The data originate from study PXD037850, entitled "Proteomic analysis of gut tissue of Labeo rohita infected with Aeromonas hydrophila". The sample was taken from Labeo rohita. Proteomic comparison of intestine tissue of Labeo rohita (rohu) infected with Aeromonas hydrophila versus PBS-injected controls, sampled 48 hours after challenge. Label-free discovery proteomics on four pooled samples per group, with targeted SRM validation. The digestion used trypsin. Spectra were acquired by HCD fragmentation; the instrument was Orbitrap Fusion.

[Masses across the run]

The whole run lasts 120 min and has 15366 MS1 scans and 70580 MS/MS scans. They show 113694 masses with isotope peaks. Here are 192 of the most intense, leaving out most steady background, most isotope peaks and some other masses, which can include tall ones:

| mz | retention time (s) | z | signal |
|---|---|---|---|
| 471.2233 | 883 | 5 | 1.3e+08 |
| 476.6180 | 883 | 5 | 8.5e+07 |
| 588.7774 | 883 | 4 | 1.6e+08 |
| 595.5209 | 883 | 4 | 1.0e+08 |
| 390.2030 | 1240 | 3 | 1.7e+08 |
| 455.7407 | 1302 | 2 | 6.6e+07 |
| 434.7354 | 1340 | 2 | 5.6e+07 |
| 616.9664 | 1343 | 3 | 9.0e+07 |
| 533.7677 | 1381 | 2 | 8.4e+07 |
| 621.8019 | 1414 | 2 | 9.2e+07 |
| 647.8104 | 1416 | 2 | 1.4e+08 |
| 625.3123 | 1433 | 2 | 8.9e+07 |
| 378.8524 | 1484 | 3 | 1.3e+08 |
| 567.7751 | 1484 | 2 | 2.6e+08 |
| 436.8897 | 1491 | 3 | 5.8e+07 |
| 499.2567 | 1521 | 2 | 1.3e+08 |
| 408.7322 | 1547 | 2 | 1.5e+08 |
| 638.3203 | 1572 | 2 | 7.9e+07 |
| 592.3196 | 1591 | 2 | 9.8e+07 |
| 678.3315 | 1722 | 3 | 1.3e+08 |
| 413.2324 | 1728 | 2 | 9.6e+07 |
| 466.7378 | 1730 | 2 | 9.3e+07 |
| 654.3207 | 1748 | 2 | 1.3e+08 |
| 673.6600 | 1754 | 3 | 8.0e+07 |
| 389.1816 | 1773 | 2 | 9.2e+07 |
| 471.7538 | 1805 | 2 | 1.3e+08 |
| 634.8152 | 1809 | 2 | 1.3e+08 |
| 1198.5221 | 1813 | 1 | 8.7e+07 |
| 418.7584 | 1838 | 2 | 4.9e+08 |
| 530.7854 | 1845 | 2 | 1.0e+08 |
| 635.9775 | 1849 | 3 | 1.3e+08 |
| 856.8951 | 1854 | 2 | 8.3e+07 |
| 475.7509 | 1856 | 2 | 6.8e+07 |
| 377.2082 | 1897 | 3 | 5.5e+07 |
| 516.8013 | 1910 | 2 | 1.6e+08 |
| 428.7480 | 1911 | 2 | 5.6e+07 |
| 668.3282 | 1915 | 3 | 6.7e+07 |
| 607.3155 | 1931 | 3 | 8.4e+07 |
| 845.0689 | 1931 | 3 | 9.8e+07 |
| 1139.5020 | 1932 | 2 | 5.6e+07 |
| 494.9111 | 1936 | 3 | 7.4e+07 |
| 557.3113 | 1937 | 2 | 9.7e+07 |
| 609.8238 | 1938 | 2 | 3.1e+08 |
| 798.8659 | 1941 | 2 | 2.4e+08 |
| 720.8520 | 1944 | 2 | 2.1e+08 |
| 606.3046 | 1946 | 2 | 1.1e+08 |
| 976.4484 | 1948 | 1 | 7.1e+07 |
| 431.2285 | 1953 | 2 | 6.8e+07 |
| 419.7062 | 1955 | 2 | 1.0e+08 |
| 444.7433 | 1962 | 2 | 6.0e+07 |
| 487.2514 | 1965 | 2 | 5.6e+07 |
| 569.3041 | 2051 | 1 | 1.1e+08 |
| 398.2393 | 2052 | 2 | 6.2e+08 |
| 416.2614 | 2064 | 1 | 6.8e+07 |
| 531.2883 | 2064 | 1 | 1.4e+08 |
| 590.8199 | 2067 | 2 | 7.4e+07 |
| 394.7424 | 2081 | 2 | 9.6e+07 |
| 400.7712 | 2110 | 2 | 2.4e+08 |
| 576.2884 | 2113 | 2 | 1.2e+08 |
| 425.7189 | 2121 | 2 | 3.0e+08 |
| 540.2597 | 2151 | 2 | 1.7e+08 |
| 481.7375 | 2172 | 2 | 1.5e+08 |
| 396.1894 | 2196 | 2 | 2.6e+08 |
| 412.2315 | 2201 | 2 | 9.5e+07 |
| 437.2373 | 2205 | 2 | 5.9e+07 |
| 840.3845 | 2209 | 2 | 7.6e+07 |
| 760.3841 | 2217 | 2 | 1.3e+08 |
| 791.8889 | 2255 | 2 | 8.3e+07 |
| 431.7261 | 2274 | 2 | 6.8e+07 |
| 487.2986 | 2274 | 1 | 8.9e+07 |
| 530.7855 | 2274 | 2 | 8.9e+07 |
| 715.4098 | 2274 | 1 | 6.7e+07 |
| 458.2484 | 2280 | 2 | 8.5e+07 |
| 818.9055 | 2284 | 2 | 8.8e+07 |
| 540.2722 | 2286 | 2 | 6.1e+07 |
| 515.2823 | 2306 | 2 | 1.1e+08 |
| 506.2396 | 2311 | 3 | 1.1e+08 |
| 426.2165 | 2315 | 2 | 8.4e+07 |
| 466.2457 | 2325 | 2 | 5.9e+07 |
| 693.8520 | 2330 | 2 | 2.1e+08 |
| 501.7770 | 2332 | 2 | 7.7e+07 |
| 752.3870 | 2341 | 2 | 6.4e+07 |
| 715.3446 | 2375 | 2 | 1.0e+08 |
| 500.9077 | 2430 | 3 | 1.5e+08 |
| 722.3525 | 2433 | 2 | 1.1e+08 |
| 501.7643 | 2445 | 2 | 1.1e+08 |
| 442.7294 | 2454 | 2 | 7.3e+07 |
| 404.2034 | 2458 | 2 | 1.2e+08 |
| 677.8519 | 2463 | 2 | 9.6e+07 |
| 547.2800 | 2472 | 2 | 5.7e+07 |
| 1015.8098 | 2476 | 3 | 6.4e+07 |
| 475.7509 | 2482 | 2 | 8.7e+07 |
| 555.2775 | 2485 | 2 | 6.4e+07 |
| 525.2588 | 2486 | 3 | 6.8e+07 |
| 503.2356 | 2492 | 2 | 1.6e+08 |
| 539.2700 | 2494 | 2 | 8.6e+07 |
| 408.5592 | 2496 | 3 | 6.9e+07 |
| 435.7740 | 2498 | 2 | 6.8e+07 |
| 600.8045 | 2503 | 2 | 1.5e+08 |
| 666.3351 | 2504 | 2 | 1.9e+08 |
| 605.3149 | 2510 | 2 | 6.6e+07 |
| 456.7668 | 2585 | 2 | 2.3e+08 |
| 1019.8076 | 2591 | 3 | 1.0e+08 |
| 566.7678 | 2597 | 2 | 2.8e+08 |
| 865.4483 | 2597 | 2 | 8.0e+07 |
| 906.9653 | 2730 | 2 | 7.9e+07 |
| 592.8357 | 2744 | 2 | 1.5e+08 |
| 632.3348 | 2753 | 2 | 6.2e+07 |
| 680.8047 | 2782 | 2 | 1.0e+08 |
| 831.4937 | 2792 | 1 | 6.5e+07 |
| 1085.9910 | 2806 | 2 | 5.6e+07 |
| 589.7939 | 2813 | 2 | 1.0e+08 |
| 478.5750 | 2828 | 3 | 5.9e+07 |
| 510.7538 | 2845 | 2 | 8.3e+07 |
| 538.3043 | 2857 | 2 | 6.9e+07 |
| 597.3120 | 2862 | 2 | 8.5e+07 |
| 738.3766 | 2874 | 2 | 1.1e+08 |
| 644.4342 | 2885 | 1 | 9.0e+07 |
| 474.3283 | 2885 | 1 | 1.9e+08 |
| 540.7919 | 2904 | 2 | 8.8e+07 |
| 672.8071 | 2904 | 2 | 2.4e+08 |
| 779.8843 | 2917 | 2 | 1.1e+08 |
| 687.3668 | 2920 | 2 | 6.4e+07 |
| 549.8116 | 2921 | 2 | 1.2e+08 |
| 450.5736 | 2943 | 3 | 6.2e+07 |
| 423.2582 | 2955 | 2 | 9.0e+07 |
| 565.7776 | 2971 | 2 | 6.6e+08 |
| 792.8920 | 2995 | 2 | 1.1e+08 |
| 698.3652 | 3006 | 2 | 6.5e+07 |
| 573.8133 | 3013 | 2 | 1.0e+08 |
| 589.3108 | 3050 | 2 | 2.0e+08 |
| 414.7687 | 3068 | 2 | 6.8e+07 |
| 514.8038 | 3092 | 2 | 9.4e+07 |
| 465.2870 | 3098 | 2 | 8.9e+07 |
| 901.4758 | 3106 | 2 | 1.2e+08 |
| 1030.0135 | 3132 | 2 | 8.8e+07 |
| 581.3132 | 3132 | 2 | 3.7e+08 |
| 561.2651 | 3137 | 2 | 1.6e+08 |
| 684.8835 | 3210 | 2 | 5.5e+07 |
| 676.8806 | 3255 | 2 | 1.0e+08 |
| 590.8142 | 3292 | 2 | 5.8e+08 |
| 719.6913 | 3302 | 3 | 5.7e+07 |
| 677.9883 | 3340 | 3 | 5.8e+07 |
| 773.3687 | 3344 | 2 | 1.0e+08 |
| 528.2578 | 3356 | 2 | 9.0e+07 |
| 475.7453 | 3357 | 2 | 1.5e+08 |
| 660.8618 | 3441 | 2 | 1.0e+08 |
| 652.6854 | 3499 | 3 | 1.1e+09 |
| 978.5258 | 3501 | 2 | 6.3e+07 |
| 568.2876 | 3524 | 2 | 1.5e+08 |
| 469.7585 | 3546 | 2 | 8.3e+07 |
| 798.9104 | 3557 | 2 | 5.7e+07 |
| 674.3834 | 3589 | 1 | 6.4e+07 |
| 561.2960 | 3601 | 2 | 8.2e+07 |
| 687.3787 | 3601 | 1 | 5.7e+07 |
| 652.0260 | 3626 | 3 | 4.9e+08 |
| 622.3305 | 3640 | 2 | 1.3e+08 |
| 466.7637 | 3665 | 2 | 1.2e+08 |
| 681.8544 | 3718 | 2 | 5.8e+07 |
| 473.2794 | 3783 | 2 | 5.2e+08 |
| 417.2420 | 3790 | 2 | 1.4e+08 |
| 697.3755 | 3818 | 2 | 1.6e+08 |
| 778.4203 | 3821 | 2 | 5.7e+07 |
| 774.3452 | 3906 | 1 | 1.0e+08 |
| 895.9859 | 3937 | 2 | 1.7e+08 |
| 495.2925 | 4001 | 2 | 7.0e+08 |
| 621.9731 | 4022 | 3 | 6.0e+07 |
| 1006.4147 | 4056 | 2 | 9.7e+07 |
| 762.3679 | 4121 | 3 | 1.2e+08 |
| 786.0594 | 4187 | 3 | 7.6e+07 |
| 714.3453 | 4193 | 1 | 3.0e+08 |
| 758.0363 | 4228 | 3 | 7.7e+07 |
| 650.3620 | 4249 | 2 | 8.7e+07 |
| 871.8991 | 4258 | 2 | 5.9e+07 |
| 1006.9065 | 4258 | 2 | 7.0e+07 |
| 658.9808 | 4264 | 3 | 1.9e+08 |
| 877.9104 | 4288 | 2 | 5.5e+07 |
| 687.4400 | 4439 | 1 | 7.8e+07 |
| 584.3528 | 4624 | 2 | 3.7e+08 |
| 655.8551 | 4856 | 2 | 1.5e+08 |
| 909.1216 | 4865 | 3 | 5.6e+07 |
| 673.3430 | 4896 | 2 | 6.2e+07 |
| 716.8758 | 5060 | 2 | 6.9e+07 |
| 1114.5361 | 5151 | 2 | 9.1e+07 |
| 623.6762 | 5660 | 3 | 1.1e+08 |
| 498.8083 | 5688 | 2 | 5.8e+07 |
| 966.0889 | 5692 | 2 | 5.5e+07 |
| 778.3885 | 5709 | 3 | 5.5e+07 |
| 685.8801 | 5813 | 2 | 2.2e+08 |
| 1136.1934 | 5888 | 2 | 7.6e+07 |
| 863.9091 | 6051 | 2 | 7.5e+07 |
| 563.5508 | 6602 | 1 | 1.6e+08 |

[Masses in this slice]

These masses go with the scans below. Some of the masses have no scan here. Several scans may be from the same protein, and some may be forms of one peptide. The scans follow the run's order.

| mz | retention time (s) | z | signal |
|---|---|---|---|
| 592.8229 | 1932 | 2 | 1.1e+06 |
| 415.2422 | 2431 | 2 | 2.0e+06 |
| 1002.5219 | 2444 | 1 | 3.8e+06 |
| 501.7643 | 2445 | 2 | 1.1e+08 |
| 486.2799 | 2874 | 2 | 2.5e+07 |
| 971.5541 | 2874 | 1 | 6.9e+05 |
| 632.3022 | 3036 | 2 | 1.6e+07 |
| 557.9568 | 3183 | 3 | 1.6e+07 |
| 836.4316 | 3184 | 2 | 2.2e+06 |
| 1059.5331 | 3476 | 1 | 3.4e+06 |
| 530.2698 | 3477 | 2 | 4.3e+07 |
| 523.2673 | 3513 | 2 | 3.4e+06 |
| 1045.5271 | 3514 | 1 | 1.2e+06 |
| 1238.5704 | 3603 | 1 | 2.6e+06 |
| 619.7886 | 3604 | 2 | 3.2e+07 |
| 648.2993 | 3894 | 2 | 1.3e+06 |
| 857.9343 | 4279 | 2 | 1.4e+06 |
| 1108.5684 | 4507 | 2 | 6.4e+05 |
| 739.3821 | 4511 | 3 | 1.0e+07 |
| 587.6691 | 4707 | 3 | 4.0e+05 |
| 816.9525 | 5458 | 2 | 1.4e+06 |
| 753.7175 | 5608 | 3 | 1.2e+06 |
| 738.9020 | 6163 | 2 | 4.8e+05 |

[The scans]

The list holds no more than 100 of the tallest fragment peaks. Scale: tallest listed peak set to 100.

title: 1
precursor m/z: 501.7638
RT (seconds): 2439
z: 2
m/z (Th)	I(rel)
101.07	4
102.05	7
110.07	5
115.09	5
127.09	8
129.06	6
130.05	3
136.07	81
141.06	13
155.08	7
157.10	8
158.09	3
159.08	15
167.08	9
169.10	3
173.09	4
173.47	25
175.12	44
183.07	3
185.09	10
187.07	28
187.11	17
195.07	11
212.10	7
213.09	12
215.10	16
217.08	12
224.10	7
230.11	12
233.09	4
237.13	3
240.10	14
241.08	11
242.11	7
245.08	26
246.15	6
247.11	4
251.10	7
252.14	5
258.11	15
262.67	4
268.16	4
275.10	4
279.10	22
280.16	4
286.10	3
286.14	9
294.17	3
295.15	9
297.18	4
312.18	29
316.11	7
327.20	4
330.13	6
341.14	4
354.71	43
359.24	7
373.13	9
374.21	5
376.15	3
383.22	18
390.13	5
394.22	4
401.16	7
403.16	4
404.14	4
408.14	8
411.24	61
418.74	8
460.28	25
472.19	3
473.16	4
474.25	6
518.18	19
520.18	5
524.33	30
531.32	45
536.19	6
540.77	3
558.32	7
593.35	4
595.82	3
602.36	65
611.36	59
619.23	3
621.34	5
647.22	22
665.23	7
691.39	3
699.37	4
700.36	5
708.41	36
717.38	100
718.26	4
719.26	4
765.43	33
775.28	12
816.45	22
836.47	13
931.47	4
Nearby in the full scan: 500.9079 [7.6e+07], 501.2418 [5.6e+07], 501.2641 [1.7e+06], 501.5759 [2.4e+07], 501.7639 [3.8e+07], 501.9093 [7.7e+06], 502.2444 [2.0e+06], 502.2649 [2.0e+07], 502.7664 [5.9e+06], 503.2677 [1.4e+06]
Top candidate: ADVDAATLAR
Chance of being right: 99%
Ions assigned:
175.12	y1 +R
246.15	y2 +A
359.24	y3 +L
460.28	y4 +T
531.32	y5 +A
602.36	y6 +A
717.38	y7 +D
816.45	y8 +V
931.47	y9 +D
187.07	b2 +AD
286.14	b3 +V
401.16	b4 +D
472.19	b5 +A
158.09	y1-NH3
699.37	y7-H2O
700.36	y7-NH3
159.08	a2
330.13	int(DVD)
Likely also present: QEYDEAGPSIVHR/3 at m/z 500.91, with b2 258.11, y2 312.18, y3 411.24, y4 524.33, b4 536.19, y5 611.36, b5 665.23, y6 708.41, y7 765.43, y8 836.47

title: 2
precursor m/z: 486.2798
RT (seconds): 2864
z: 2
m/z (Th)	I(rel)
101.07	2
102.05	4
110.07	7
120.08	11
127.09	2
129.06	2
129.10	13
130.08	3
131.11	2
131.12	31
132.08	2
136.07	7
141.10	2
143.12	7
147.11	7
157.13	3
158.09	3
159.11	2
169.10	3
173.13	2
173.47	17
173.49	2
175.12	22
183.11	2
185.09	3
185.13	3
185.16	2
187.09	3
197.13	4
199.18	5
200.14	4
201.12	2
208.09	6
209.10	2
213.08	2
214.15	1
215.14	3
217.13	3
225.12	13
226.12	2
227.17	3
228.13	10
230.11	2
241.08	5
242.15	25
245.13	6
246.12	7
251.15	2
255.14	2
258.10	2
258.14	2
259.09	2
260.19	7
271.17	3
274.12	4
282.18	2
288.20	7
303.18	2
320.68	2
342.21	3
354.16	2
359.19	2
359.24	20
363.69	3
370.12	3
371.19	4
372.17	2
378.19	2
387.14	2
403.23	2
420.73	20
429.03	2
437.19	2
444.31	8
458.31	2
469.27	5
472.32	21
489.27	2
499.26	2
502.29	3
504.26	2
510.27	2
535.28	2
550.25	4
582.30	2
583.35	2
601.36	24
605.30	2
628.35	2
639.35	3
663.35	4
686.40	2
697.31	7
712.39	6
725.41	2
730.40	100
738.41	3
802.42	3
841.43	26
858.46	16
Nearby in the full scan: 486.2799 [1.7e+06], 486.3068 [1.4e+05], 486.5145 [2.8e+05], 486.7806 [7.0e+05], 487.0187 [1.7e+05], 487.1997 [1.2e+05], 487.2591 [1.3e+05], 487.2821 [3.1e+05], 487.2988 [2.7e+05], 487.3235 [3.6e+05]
Top candidate: LQEEIALR
Chance of being right: 99%
Ions assigned:
175.12	y1 +R
288.20	y2 +L
359.24	y3 +A
472.32	y4 +I
601.36	y5 +E
730.40	y6 +E
858.46	y7 +Q
242.15	b2 +LQ
371.19	b3 +E
158.09	y1-NH3
271.17	y2-NH3
342.21	y3-NH3
583.35	y5-H2O
712.39	y6-H2O
841.43	y7-NH3
420.73	y7-H2O 2+
225.12	b2-NH3
354.16	b3-NH3
214.15	a2
157.13	int(IA-CO)
185.13	int(IA)
230.11	int(QE-CO)
241.08	int(EE-H2O)
258.10	int(QE)
259.09	int(EE)
372.17	int(EEI)
101.07	immonium Q
102.05	immonium E

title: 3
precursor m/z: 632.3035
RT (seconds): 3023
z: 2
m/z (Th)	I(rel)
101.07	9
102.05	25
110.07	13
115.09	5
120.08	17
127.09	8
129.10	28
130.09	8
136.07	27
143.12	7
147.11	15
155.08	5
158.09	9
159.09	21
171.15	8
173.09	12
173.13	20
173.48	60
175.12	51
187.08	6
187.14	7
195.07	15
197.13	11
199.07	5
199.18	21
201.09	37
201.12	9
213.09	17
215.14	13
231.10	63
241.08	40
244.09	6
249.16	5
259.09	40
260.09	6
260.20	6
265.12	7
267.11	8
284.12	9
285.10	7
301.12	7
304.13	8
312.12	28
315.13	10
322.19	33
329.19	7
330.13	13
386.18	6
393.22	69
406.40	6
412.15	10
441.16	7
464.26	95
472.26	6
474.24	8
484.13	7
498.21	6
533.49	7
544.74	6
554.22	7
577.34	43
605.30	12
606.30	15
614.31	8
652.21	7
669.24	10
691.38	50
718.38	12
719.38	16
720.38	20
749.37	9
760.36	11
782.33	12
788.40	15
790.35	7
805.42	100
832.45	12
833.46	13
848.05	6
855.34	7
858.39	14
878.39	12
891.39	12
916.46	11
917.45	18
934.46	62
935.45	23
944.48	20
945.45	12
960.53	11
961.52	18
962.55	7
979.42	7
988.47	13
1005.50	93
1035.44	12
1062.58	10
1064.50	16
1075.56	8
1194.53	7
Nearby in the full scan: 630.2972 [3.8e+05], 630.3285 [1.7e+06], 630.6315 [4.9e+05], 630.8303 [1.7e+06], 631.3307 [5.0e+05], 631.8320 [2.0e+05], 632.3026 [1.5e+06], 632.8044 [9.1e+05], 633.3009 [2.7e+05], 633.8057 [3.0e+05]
Top candidate: EEAENNLAAFR
Chance of being right: 99%
Ions assigned:
175.12	y1 +R
322.19	y2 +F
393.22	y3 +A
464.26	y4 +A
577.34	y5 +L
691.38	y6 +N
805.42	y7 +N
934.46	y8 +E
1005.50	y9 +A
259.09	b2 +EE
330.13	b3 +A
158.09	y1-NH3
788.40	y7-NH3
916.46	y8-H2O
988.47	y9-NH3
241.08	b2-H2O
312.12	b3-H2O
441.16	b4-H2O
669.24	b6-H2O
782.33	b7-H2O
102.05	a1
231.10	a2
173.09	int(EA-CO)
201.09	int(EA)
244.09	int(EN)
315.13	int(AEN)
120.08	immonium F

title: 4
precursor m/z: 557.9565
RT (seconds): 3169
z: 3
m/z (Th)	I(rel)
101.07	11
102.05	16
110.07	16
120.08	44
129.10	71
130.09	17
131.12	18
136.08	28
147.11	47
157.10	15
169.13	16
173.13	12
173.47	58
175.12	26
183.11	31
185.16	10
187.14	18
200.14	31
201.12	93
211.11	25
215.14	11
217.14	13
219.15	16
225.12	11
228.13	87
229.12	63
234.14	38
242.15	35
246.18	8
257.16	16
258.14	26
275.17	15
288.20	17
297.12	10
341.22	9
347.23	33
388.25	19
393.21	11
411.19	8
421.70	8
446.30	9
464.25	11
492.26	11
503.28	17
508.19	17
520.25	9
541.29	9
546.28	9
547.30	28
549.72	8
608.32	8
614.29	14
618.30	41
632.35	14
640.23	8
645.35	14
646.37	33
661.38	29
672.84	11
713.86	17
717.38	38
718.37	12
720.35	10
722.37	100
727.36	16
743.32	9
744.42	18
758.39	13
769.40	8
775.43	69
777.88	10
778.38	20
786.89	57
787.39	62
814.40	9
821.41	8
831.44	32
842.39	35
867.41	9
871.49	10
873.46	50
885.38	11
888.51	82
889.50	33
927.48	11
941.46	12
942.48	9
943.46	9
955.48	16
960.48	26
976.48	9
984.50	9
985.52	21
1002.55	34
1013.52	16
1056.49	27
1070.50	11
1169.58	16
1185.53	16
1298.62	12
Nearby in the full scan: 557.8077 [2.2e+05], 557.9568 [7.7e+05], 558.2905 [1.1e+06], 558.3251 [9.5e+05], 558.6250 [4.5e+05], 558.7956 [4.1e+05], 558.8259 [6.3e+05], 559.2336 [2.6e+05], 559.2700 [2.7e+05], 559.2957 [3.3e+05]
Top candidate: VEVERDNLVDDLQK
Chance of being right: 99%
Ions assigned:
147.11	y1 +K
275.17	y2 +Q
388.25	y3 +L
503.28	y4 +D
618.30	y5 +D
717.38	y6 +V
608.32	y10 2+
672.84	y11 2+ +E
722.37	y12 2+ +V
786.89	y13 2+ +E
229.12	b2 +VE
842.39	b7
421.70	b7 2+
955.48	b8 +L
1169.58	b10 +VD
129.10	y1-H2O
130.09	y1-NH3
257.16	y2-H2O
258.14	y2-NH3
927.48	y8-NH3
713.86	y12-NH3 2+
777.88	y13-H2O 2+
778.38	y13-NH3 2+
211.11	b2-H2O
201.12	a2
814.40	a7
101.07	immonium Q
102.05	immonium E
787.39	y13 2+ M+1
Likely also present: LNLNNTVLSK/2 at m/z 558.32, with b2 228.13, y2 234.14, b3 341.22, y3 347.23, y4 446.30, y6 661.38, y7 775.43, y8 888.51, y9 1002.55

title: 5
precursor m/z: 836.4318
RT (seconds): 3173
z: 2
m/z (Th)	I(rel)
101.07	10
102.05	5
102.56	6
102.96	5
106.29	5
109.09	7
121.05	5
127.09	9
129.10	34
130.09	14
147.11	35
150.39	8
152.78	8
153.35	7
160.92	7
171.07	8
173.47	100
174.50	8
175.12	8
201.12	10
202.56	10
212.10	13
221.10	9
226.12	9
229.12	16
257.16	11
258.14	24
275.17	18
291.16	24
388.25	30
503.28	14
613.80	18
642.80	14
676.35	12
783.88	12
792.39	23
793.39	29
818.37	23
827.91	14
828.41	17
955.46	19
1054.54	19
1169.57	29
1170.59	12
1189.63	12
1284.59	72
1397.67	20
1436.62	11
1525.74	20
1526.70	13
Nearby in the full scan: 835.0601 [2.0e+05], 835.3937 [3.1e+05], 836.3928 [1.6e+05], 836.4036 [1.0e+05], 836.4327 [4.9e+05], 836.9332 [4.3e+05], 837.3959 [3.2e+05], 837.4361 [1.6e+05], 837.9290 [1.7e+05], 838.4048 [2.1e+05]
Same neutral mass as scan 4, at another charge and at about the same time. Shared peaks include that scan's b2, b8, b10, y1, y2, y3 and y4.
Top candidate: VEVERDNLVDDLQK
Chance of being right: 90%
Ions assigned:
147.11	y1 +K
275.17	y2 +Q
388.25	y3 +L
503.28	y4 +D
229.12	b2 +VE
955.46	b8
1054.54	b9 +V
1169.57	b10 +D
1284.59	b11 +D
642.80	b11 2+
1397.67	b12 +L
1525.74	b13 +Q
129.10	y1-H2O
130.09	y1-NH3
257.16	y2-H2O
258.14	y2-NH3
201.12	a2
827.91	parent-NH3 2+
101.07	immonium Q
102.05	immonium E
828.41	parent-NH3 2+ M+1

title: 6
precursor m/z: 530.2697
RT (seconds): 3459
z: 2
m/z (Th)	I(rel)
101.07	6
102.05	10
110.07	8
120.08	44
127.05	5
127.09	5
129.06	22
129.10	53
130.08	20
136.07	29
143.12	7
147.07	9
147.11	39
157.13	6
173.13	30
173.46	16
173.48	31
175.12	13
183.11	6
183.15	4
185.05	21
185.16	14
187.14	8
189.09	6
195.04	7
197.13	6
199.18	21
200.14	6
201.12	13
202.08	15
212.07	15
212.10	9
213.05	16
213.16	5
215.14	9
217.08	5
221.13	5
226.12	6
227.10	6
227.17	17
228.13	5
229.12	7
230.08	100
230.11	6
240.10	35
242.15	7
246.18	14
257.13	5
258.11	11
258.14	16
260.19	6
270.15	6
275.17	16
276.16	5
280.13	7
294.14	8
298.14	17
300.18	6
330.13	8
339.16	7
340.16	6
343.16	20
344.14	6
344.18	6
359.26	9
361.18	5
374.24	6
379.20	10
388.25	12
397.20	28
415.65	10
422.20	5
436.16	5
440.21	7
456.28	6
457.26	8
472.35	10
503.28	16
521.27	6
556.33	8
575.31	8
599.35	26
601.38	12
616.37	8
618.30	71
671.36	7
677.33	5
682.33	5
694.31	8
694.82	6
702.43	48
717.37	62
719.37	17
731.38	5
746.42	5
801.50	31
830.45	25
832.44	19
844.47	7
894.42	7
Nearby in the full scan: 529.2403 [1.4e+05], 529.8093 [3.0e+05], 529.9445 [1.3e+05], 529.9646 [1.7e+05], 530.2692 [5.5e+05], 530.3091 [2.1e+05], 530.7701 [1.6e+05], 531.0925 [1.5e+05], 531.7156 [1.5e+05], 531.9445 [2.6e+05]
Compared with scan 4, this peptide measures about 612.32 Da lighter. Recurring here: scan 4's y1, y2, y3, y4, y5 and y6. Moved by the same mass: that scan's b7 to 230.08 (b2 here), b8 to 343.16 (b3 here).
Top candidate: DNLVDDLQK
Chance of being right: 99%
Ions assigned:
147.11	y1 +K
275.17	y2 +Q
388.25	y3 +L
503.28	y4 +D
618.30	y5 +D
717.37	y6 +V
830.45	y7 +L
230.08	b2 +DN
343.16	b3 +L
129.10	y1-H2O
130.08	y1-NH3
258.14	y2-NH3
212.07	b2-H2O
213.05	b2-NH3
202.08	a2
330.13	int(VDD)
344.14	int(DDL)
101.07	immonium Q

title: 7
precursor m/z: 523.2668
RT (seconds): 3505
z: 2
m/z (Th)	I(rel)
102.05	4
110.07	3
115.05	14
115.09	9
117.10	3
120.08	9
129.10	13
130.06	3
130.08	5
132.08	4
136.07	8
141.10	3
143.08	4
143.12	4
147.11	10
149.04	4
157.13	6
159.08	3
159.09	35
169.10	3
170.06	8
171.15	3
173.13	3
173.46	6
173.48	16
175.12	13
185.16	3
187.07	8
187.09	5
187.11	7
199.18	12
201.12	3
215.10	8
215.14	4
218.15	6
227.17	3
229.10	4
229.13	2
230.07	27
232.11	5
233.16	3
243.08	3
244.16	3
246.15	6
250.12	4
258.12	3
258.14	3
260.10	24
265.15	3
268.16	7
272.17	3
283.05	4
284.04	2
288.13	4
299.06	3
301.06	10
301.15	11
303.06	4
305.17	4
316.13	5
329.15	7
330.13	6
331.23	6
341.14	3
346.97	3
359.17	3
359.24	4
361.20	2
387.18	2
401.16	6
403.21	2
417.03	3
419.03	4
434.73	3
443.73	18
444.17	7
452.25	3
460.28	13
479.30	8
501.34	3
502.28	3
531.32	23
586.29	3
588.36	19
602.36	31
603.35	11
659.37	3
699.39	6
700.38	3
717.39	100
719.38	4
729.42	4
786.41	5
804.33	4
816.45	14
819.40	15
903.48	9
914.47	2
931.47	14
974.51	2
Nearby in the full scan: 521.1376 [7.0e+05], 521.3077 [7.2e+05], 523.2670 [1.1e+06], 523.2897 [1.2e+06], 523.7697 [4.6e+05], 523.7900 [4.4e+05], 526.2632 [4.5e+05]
Relative to scan 1, this peptide measures about 43.01 Da heavier. The peaks in common include scan 1's y2, y3, y4, y5, y6, y7, y8 and y9. Moved by the same mass: that scan's b2 to 230.07, b4 to 444.17.
Top candidate: [+43.0058]-ADVDAATLAR
Chance of being right: 90%
Ions assigned:
175.12	y1 +R
246.15	y2 +A
359.24	y3 +L
460.28	y4 +T
531.32	y5 +A
602.36	y6 +A
717.39	y7 +D
816.45	y8 +V
931.47	y9 +D
115.05	b1 +[+43.0058]-A
230.07	b2 +D
444.17	b4 +VD
229.13	y2-NH3
301.15	a3
330.13	int(DVD)
401.16	int(DVDA)

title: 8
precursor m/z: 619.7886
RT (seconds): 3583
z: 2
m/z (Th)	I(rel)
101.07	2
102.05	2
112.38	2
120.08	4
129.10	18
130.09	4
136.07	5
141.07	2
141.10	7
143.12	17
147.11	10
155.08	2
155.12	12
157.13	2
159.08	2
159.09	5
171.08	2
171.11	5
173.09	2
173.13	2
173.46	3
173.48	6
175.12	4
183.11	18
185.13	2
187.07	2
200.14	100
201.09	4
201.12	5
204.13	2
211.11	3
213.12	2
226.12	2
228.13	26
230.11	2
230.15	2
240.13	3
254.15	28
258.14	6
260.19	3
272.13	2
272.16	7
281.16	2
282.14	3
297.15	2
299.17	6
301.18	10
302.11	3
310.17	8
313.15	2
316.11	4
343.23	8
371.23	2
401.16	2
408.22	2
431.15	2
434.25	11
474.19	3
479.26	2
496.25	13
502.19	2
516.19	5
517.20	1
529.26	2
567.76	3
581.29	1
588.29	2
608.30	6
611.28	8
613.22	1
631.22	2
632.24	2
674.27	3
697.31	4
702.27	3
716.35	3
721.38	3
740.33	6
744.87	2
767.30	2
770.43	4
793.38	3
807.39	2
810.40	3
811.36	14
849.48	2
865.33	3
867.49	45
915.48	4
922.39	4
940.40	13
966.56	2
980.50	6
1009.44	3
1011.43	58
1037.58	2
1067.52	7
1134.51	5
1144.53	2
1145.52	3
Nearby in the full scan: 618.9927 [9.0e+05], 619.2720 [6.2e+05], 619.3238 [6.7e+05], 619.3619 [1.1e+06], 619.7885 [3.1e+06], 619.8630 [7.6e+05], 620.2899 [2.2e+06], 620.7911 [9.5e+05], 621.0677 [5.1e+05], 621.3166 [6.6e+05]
Top candidate: NIAEAEDWYK
Chance of being right: 99%
Ions assigned:
147.11	y1 +K
310.17	y2 +Y
496.25	y3 +W
611.28	y4 +D
811.36	y6 +AE
940.40	y7 +E
1011.43	y8 +A
228.13	b2 +NI
299.17	b3 +A
129.10	y1-H2O
130.09	y1-NH3
922.39	y7-H2O
211.11	b2-NH3
281.16	b3-H2O
282.14	b3-NH3
200.14	a2
157.13	int(IA-CO)
173.09	int(AE-CO)
185.13	int(IA)
201.09	int(AE)
302.11	int(DW)
316.11	int(AED)
401.16	int(AEAE)
431.15	int(EDW)
502.19	int(AEDW)
102.05	immonium E
136.07	immonium Y
159.09	immonium W

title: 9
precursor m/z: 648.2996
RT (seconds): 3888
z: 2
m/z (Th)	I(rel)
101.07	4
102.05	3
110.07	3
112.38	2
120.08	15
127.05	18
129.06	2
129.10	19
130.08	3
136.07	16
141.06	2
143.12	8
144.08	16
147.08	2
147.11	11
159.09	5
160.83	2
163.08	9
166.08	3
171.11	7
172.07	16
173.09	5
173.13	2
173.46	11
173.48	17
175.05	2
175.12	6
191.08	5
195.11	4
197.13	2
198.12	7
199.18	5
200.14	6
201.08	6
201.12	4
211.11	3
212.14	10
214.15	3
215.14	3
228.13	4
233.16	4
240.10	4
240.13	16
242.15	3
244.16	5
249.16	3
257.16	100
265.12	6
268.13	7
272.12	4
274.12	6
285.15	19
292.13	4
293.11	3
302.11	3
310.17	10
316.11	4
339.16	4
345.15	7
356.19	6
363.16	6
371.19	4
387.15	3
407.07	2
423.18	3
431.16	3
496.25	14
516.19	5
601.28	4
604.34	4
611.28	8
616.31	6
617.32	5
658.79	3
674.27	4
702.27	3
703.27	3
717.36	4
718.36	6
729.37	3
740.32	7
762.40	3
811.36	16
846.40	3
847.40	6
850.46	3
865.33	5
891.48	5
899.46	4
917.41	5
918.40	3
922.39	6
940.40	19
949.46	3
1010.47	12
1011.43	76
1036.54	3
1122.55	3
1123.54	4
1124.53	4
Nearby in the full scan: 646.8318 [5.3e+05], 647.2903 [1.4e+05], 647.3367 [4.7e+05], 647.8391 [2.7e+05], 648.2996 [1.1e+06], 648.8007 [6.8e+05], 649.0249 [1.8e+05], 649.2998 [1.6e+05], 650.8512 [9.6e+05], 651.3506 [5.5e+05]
Against scan 8, the neutral mass is about 57.02 Da heavier. Shared peaks include that scan's y1, y2, y3, y4, y6, y7 and y8. Moved by the same mass: scan 8's b2 to 285.15, b3 to 356.19.
Top candidate: [+57.0215]-NIAEAEDWYK
Chance of being right: 85%
Ions assigned:
147.11	y1 +K
310.17	y2 +Y
496.25	y3 +W
611.28	y4 +D
740.32	y5 +E
811.36	y6 +A
940.40	y7 +E
1011.43	y8 +A
1124.53	y9 +I
172.07	b1 +[+57.0215]-N
285.15	b2 +I
356.19	b3 +A
129.10	y1-H2O
130.08	y1-NH3
922.39	y7-H2O
268.13	b2-NH3
339.16	b3-NH3
144.08	a1
257.16	a2
173.09	int(AE-CO)
201.08	int(AE)
272.12	int(AEA)
274.12	int(DW-CO)
302.11	int(DW)
316.11	int(AED)
431.16	int(EDW)
102.05	immonium E
136.07	immonium Y
159.09	immonium W

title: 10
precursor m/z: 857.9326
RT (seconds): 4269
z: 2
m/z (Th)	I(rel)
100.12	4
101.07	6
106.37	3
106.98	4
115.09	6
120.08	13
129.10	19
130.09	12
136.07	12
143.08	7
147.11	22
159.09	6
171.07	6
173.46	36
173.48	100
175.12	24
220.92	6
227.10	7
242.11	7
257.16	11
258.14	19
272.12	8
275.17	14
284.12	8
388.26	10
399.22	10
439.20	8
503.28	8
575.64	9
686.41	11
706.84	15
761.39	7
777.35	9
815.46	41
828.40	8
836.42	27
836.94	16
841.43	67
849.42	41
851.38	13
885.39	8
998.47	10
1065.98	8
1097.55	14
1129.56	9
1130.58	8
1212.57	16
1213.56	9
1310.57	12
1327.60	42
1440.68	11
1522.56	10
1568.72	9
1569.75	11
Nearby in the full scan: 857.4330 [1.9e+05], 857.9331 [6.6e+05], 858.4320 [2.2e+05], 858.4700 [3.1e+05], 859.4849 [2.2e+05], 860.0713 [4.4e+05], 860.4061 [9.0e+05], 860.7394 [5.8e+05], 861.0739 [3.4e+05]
Compared with scan 5, this peptide measures about 43.00 Da heavier. The peaks in common include that scan's y1, y2, y3 and y4. Moved by the same mass: scan 5's b2 to 272.12, b8 to 998.47, b9 to 1097.55, b10 to 1212.57, b11 to 1327.60.
Top candidate: [+43.0058]-VEVERDNLVDDLQK
Chance of being right: 85%
Ions assigned:
147.11	y1 +K
275.17	y2 +Q
388.26	y3 +L
503.28	y4 +D
143.08	b1 +[+43.0058]-V
272.12	b2 +E
885.39	b7
998.47	b8 +L
1097.55	b9 +V
1212.57	b10 +D
1327.60	b11 +D
1440.68	b12 +L
1568.72	b13 +Q
129.10	y1-H2O
130.09	y1-NH3
257.16	y2-H2O
258.14	y2-NH3
1310.57	b11-NH3
115.09	a1
849.42	parent-NH3 2+
101.07	immonium Q

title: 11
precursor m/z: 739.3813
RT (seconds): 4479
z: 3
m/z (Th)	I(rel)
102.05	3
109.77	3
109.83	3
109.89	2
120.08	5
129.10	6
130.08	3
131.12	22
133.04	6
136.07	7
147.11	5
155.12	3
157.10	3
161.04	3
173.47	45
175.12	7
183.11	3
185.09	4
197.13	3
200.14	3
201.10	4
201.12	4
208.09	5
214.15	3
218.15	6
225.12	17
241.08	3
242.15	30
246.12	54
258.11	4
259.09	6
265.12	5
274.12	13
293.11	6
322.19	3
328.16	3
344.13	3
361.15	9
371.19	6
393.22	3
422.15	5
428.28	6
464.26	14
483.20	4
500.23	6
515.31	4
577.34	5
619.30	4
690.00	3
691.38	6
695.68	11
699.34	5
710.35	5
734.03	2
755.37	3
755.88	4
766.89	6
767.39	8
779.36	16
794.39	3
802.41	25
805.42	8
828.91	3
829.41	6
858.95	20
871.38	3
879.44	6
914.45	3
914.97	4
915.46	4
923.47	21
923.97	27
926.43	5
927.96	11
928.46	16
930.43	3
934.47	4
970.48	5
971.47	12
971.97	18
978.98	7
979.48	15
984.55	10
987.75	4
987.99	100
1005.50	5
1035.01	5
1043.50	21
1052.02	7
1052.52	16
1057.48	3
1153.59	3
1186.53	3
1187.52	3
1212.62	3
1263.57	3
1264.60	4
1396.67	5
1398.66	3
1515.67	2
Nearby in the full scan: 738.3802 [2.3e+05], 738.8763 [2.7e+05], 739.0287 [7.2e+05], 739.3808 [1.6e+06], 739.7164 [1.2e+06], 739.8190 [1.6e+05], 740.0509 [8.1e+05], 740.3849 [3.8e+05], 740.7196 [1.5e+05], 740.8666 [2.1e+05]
Compared with scan 3, the neutral mass is about 952.53 Da heavier. The peaks in common include that scan's y2, y3, y4, y5, y6, y7, y8 and y9.
Top candidate: LQEEIALREEAENNLAAFR
Chance of being right: 99%
Ions assigned:
175.12	y1 +R
322.19	y2 +F
393.22	y3 +A
464.26	y4 +A
577.34	y5 +L
691.38	y6 +N
805.42	y7 +N
934.47	y8 +E
1005.50	y9 +A
1263.57	y11 +EE
710.35	y12 2+ +R
766.89	y13 2+ +L
802.41	y14 2+ +A
858.95	y15 2+ +I
923.47	y16 2+ +E
987.99	y17 2+ +E
1052.02	y18 2+ +Q
242.15	b2 +LQ
371.19	b3 +E
500.23	b4 +E
978.98	y17-H2O 2+
979.48	y17-NH3 2+
1043.50	y18-NH3 2+
225.12	b2-NH3
483.20	b4-NH3
214.15	a2
241.08	int(EE-H2O)
258.11	int(QE)
259.09	int(EE)
102.05	immonium E
120.08	immonium F
767.39	y13 2+ M+1
923.97	y16 2+ M+1
1052.52	y18 2+ M+1
Likely also present: C[+57.0215]ISPTFIC[+57.0215]DHPQIMSPLAK/3 at m/z 739.03, with y1 147.11, y2 218.15, b2 274.12, b3 361.15, y4 428.28, y9 984.55, y12 1396.67

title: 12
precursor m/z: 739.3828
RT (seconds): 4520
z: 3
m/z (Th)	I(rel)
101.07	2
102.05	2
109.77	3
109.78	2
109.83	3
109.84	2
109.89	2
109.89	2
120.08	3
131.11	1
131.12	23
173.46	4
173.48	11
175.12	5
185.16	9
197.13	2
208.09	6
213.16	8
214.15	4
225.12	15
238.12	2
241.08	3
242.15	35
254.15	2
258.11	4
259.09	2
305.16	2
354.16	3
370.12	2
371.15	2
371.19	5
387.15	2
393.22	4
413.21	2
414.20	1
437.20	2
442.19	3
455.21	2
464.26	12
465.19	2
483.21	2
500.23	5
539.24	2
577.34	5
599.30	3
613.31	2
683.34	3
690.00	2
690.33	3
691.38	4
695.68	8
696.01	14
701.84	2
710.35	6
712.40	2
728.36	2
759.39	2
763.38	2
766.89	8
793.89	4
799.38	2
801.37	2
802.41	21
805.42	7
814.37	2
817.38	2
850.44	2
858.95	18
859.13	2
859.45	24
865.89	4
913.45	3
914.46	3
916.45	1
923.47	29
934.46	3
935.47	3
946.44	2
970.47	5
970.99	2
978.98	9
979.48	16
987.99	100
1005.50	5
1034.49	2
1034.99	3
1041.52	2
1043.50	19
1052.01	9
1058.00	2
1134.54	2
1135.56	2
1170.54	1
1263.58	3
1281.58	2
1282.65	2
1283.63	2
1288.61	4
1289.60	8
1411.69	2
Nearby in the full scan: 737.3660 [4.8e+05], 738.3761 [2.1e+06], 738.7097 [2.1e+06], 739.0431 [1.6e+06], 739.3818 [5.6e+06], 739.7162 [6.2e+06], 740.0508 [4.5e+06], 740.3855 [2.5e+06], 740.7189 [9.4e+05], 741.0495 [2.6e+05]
The same precursor as scan 11. Recurring here: scan 11's y11, y12 2+, y13 2+, y14 2+, y15 2+, y16 2+, y17 2+ and y18 2+.
Top candidate: LQEEIALREEAENNLAAFR
Chance of being right: 99%
Ions assigned:
175.12	y1 +R
393.22	y3 +AF
464.26	y4 +A
577.34	y5 +L
691.38	y6 +N
805.42	y7 +N
934.46	y8 +E
1005.50	y9 +A
1134.54	y10 +E
1263.58	y11 +E
710.35	y12 2+ +R
766.89	y13 2+ +L
802.41	y14 2+ +A
858.95	y15 2+ +I
923.47	y16 2+ +E
987.99	y17 2+ +E
1052.01	y18 2+ +Q
242.15	b2 +LQ
371.19	b3 +E
500.23	b4 +E
613.31	b5 +I
1282.65	b11
1411.69	b12 +E
763.38	b13 2+ +N
305.16	y2-NH3
916.45	y8-H2O
701.84	y12-NH3 2+
793.89	y14-NH3 2+
850.44	y15-NH3 2+
914.46	y16-H2O 2+
978.98	y17-H2O 2+
979.48	y17-NH3 2+
1043.50	y18-NH3 2+
225.12	b2-NH3
354.16	b3-NH3
483.21	b4-NH3
214.15	a2
241.08	int(EE-H2O)
258.11	int(QE)
259.09	int(EE)
387.15	int(QEE)
413.21	int(NNLA)
101.07	immonium Q
102.05	immonium E
120.08	immonium F
859.45	y15 2+ M+1
935.47	y8 M+1

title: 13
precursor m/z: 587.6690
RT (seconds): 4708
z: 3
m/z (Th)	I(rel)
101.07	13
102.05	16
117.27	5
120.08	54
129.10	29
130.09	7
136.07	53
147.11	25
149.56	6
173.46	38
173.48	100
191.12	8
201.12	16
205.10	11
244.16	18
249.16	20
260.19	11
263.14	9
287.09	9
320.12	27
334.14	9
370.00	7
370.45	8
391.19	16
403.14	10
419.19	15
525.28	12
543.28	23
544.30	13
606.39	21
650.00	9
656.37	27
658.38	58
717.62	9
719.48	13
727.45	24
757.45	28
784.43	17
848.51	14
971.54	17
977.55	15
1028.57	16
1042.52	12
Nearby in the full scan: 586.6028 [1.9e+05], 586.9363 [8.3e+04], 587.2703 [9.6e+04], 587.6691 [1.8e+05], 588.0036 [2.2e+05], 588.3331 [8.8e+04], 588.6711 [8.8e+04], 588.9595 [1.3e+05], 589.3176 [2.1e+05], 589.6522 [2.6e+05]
Top candidate: [+43.0058]-RIETLQEEIAFLKK
Chance of being right: 75%
Ions assigned:
147.11	y1 +K
606.39	y5
719.48	y6 +I
848.51	y7 +E
977.55	y8 +E
543.28	b4
656.37	b5 +L
784.43	b6 +Q
1042.52	b8 +EE
129.10	y1-H2O
130.09	y1-NH3
544.30	y9-H2O 2+
525.28	b4-H2O
263.14	b4-H2O 2+
101.07	immonium Q
102.05	immonium E
120.08	immonium F

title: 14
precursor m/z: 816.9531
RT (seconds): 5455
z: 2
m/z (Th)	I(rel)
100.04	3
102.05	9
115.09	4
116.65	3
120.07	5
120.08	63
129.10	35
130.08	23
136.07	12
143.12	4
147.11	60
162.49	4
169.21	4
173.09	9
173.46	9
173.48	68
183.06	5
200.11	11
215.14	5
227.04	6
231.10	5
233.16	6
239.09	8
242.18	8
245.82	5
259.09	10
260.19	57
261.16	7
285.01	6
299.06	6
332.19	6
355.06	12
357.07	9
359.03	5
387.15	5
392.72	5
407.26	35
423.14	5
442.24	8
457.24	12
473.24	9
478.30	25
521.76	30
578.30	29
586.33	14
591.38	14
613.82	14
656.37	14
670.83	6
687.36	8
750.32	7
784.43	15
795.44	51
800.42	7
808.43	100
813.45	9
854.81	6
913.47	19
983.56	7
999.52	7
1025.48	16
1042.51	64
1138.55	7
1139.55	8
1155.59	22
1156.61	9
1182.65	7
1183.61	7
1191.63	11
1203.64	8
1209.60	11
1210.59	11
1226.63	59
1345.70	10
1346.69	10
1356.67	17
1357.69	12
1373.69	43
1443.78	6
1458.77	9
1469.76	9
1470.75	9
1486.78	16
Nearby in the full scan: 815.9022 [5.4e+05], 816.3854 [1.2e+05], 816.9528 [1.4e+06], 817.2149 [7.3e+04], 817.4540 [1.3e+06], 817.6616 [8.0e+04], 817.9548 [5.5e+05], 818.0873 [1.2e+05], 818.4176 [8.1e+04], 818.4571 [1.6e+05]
Top candidate: unknown

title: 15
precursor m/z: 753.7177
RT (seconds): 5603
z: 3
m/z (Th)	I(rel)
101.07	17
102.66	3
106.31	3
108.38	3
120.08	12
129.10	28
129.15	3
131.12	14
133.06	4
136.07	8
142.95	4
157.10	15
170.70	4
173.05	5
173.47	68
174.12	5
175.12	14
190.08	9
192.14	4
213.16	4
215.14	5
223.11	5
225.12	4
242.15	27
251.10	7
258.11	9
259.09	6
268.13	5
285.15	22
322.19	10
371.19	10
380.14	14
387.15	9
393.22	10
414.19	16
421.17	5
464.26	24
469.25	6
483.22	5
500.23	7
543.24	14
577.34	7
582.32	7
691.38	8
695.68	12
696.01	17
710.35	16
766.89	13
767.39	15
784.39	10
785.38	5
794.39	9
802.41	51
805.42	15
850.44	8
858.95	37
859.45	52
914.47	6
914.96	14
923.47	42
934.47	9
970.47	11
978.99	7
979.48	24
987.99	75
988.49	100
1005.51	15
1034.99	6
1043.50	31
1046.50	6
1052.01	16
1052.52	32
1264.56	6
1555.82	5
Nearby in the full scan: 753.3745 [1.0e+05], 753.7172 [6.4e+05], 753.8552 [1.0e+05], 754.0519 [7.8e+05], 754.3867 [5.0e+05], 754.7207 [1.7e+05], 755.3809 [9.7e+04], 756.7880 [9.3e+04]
Compared with scan 12, the neutral mass is about 43.00 Da heavier. Recurring here: scan 12's y9, y12 2+, y13 2+, y14 2+, y15 2+, y16 2+, y17 2+ and y18 2+. Shifted by that mass: that scan's b2 to 285.15, b3 to 414.19, b4 to 543.24.
Top candidate: [+43.0058]-LQEEIALREEAENNLAAFR
Chance of being right: 85%
Ions assigned:
175.12	y1 +R
322.19	y2 +F
393.22	y3 +A
464.26	y4 +A
577.34	y5 +L
691.38	y6 +N
805.42	y7 +N
934.47	y8 +E
1005.51	y9 +A
710.35	y12 2+ +REE
766.89	y13 2+ +L
802.41	y14 2+ +A
858.95	y15 2+ +I
923.47	y16 2+ +E
987.99	y17 2+ +E
1052.01	y18 2+ +Q
157.10	b1 +[+43.0058]-L
285.15	b2 +Q
414.19	b3 +E
543.24	b4 +E
988.49	y9-NH3
850.44	y15-NH3 2+
914.47	y16-H2O 2+
914.96	y16-NH3 2+
978.99	y17-H2O 2+
979.48	y17-NH3 2+
1043.50	y18-NH3 2+
268.13	b2-NH3
129.10	a1
258.11	int(QE)
259.09	int(EE)
387.15	int(QEE)
500.23	int(QEEI)
101.07	immonium Q
120.08	immonium F
767.39	y13 2+ M+1
859.45	y15 2+ M+1

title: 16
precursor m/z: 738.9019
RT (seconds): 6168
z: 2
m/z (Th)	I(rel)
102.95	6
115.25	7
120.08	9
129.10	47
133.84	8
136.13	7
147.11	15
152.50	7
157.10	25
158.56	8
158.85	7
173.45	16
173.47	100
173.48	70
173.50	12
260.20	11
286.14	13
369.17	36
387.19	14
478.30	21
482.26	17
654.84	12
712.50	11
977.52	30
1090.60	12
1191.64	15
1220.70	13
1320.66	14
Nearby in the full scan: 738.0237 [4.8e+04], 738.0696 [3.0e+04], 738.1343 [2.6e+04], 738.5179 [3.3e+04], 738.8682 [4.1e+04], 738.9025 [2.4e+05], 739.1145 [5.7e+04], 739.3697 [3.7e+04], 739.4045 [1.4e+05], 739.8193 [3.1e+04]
Top candidate: [+43.0058]-IETLQEEIAFLK
Chance of being right: 85%
Ions assigned:
147.11	y1 +K
260.20	y2 +L
478.30	y4 +AF
977.52	y8
1090.60	y9 +L
1191.64	y10 +T
157.10	b1 +[+43.0058]-I
286.14	b2 +E
387.19	b3 +T
369.17	b3-H2O
482.26	b4-H2O
129.10	a1
120.08	immonium F

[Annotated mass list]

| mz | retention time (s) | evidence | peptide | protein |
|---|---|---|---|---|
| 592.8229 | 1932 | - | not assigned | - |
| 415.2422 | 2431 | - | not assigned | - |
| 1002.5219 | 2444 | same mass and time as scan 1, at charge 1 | ADVDAATLAR | Desmin (A0ABQ8MKH9) |
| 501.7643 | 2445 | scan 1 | ADVDAATLAR | Desmin (A0ABQ8MKH9) |
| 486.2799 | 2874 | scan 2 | LQEEIALR | Desmin (A0ABQ8MKH9) |
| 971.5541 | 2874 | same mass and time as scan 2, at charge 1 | LQEEIALR | Desmin (A0ABQ8MKH9) |
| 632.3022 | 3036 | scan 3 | EEAENNLAAFR | Desmin (A0ABQ8MKH9) |
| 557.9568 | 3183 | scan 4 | VEVERDNLVDDLQK | Desmin (A0ABQ8MKH9) |
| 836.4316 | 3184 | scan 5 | VEVERDNLVDDLQK | Desmin (A0ABQ8MKH9) |
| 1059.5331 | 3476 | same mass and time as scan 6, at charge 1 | DNLVDDLQK | Desmin (A0ABQ8MKH9) |
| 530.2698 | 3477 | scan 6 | DNLVDDLQK | Desmin (A0ABQ8MKH9) |
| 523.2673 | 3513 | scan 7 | [+43.0058]-ADVDAATLAR | Desmin (A0ABQ8MKH9) |
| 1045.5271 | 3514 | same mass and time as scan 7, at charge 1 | [+43.0058]-ADVDAATLAR | Desmin (A0ABQ8MKH9) |
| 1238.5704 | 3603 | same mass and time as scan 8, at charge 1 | NIAEAEDWYK | Desmin (A0ABQ8MKH9) |
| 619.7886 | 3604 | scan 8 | NIAEAEDWYK | Desmin (A0ABQ8MKH9) |
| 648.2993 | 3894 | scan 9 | [+57.0215]-NIAEAEDWYK | Desmin (A0ABQ8MKH9) |
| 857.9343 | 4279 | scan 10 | [+43.0058]-VEVERDNLVDDLQK | Desmin (A0ABQ8MKH9) |
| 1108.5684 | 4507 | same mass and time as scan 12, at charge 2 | LQEEIALREEAENNLAAFR | Desmin (A0ABQ8MKH9) |
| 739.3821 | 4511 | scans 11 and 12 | LQEEIALREEAENNLAAFR | Desmin (A0ABQ8MKH9) |
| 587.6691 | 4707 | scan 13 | [+43.0058]-RIETLQEEIAFLKK (uncertain) | Desmin (A0ABQ8MKH9), if the peptide is right |
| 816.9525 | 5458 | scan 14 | not assigned | - |
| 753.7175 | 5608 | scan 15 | [+43.0058]-LQEEIALREEAENNLAAFR | Desmin (A0ABQ8MKH9) |
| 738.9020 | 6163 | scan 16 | [+43.0058]-IETLQEEIAFLK | Desmin (A0ABQ8MKH9) |

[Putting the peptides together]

- Scans 1, 2, 3, 4, 5, 6, 7, 8, 9, 10, 11, 12, 15 and 16: 8 peptides of Desmin (H4Q32_011882, A0ABQ8MKH9). These scans cover residues 177-190, 195-223, 230-241 and 289-298 of its 504 residues. Scan 13 may belong here too.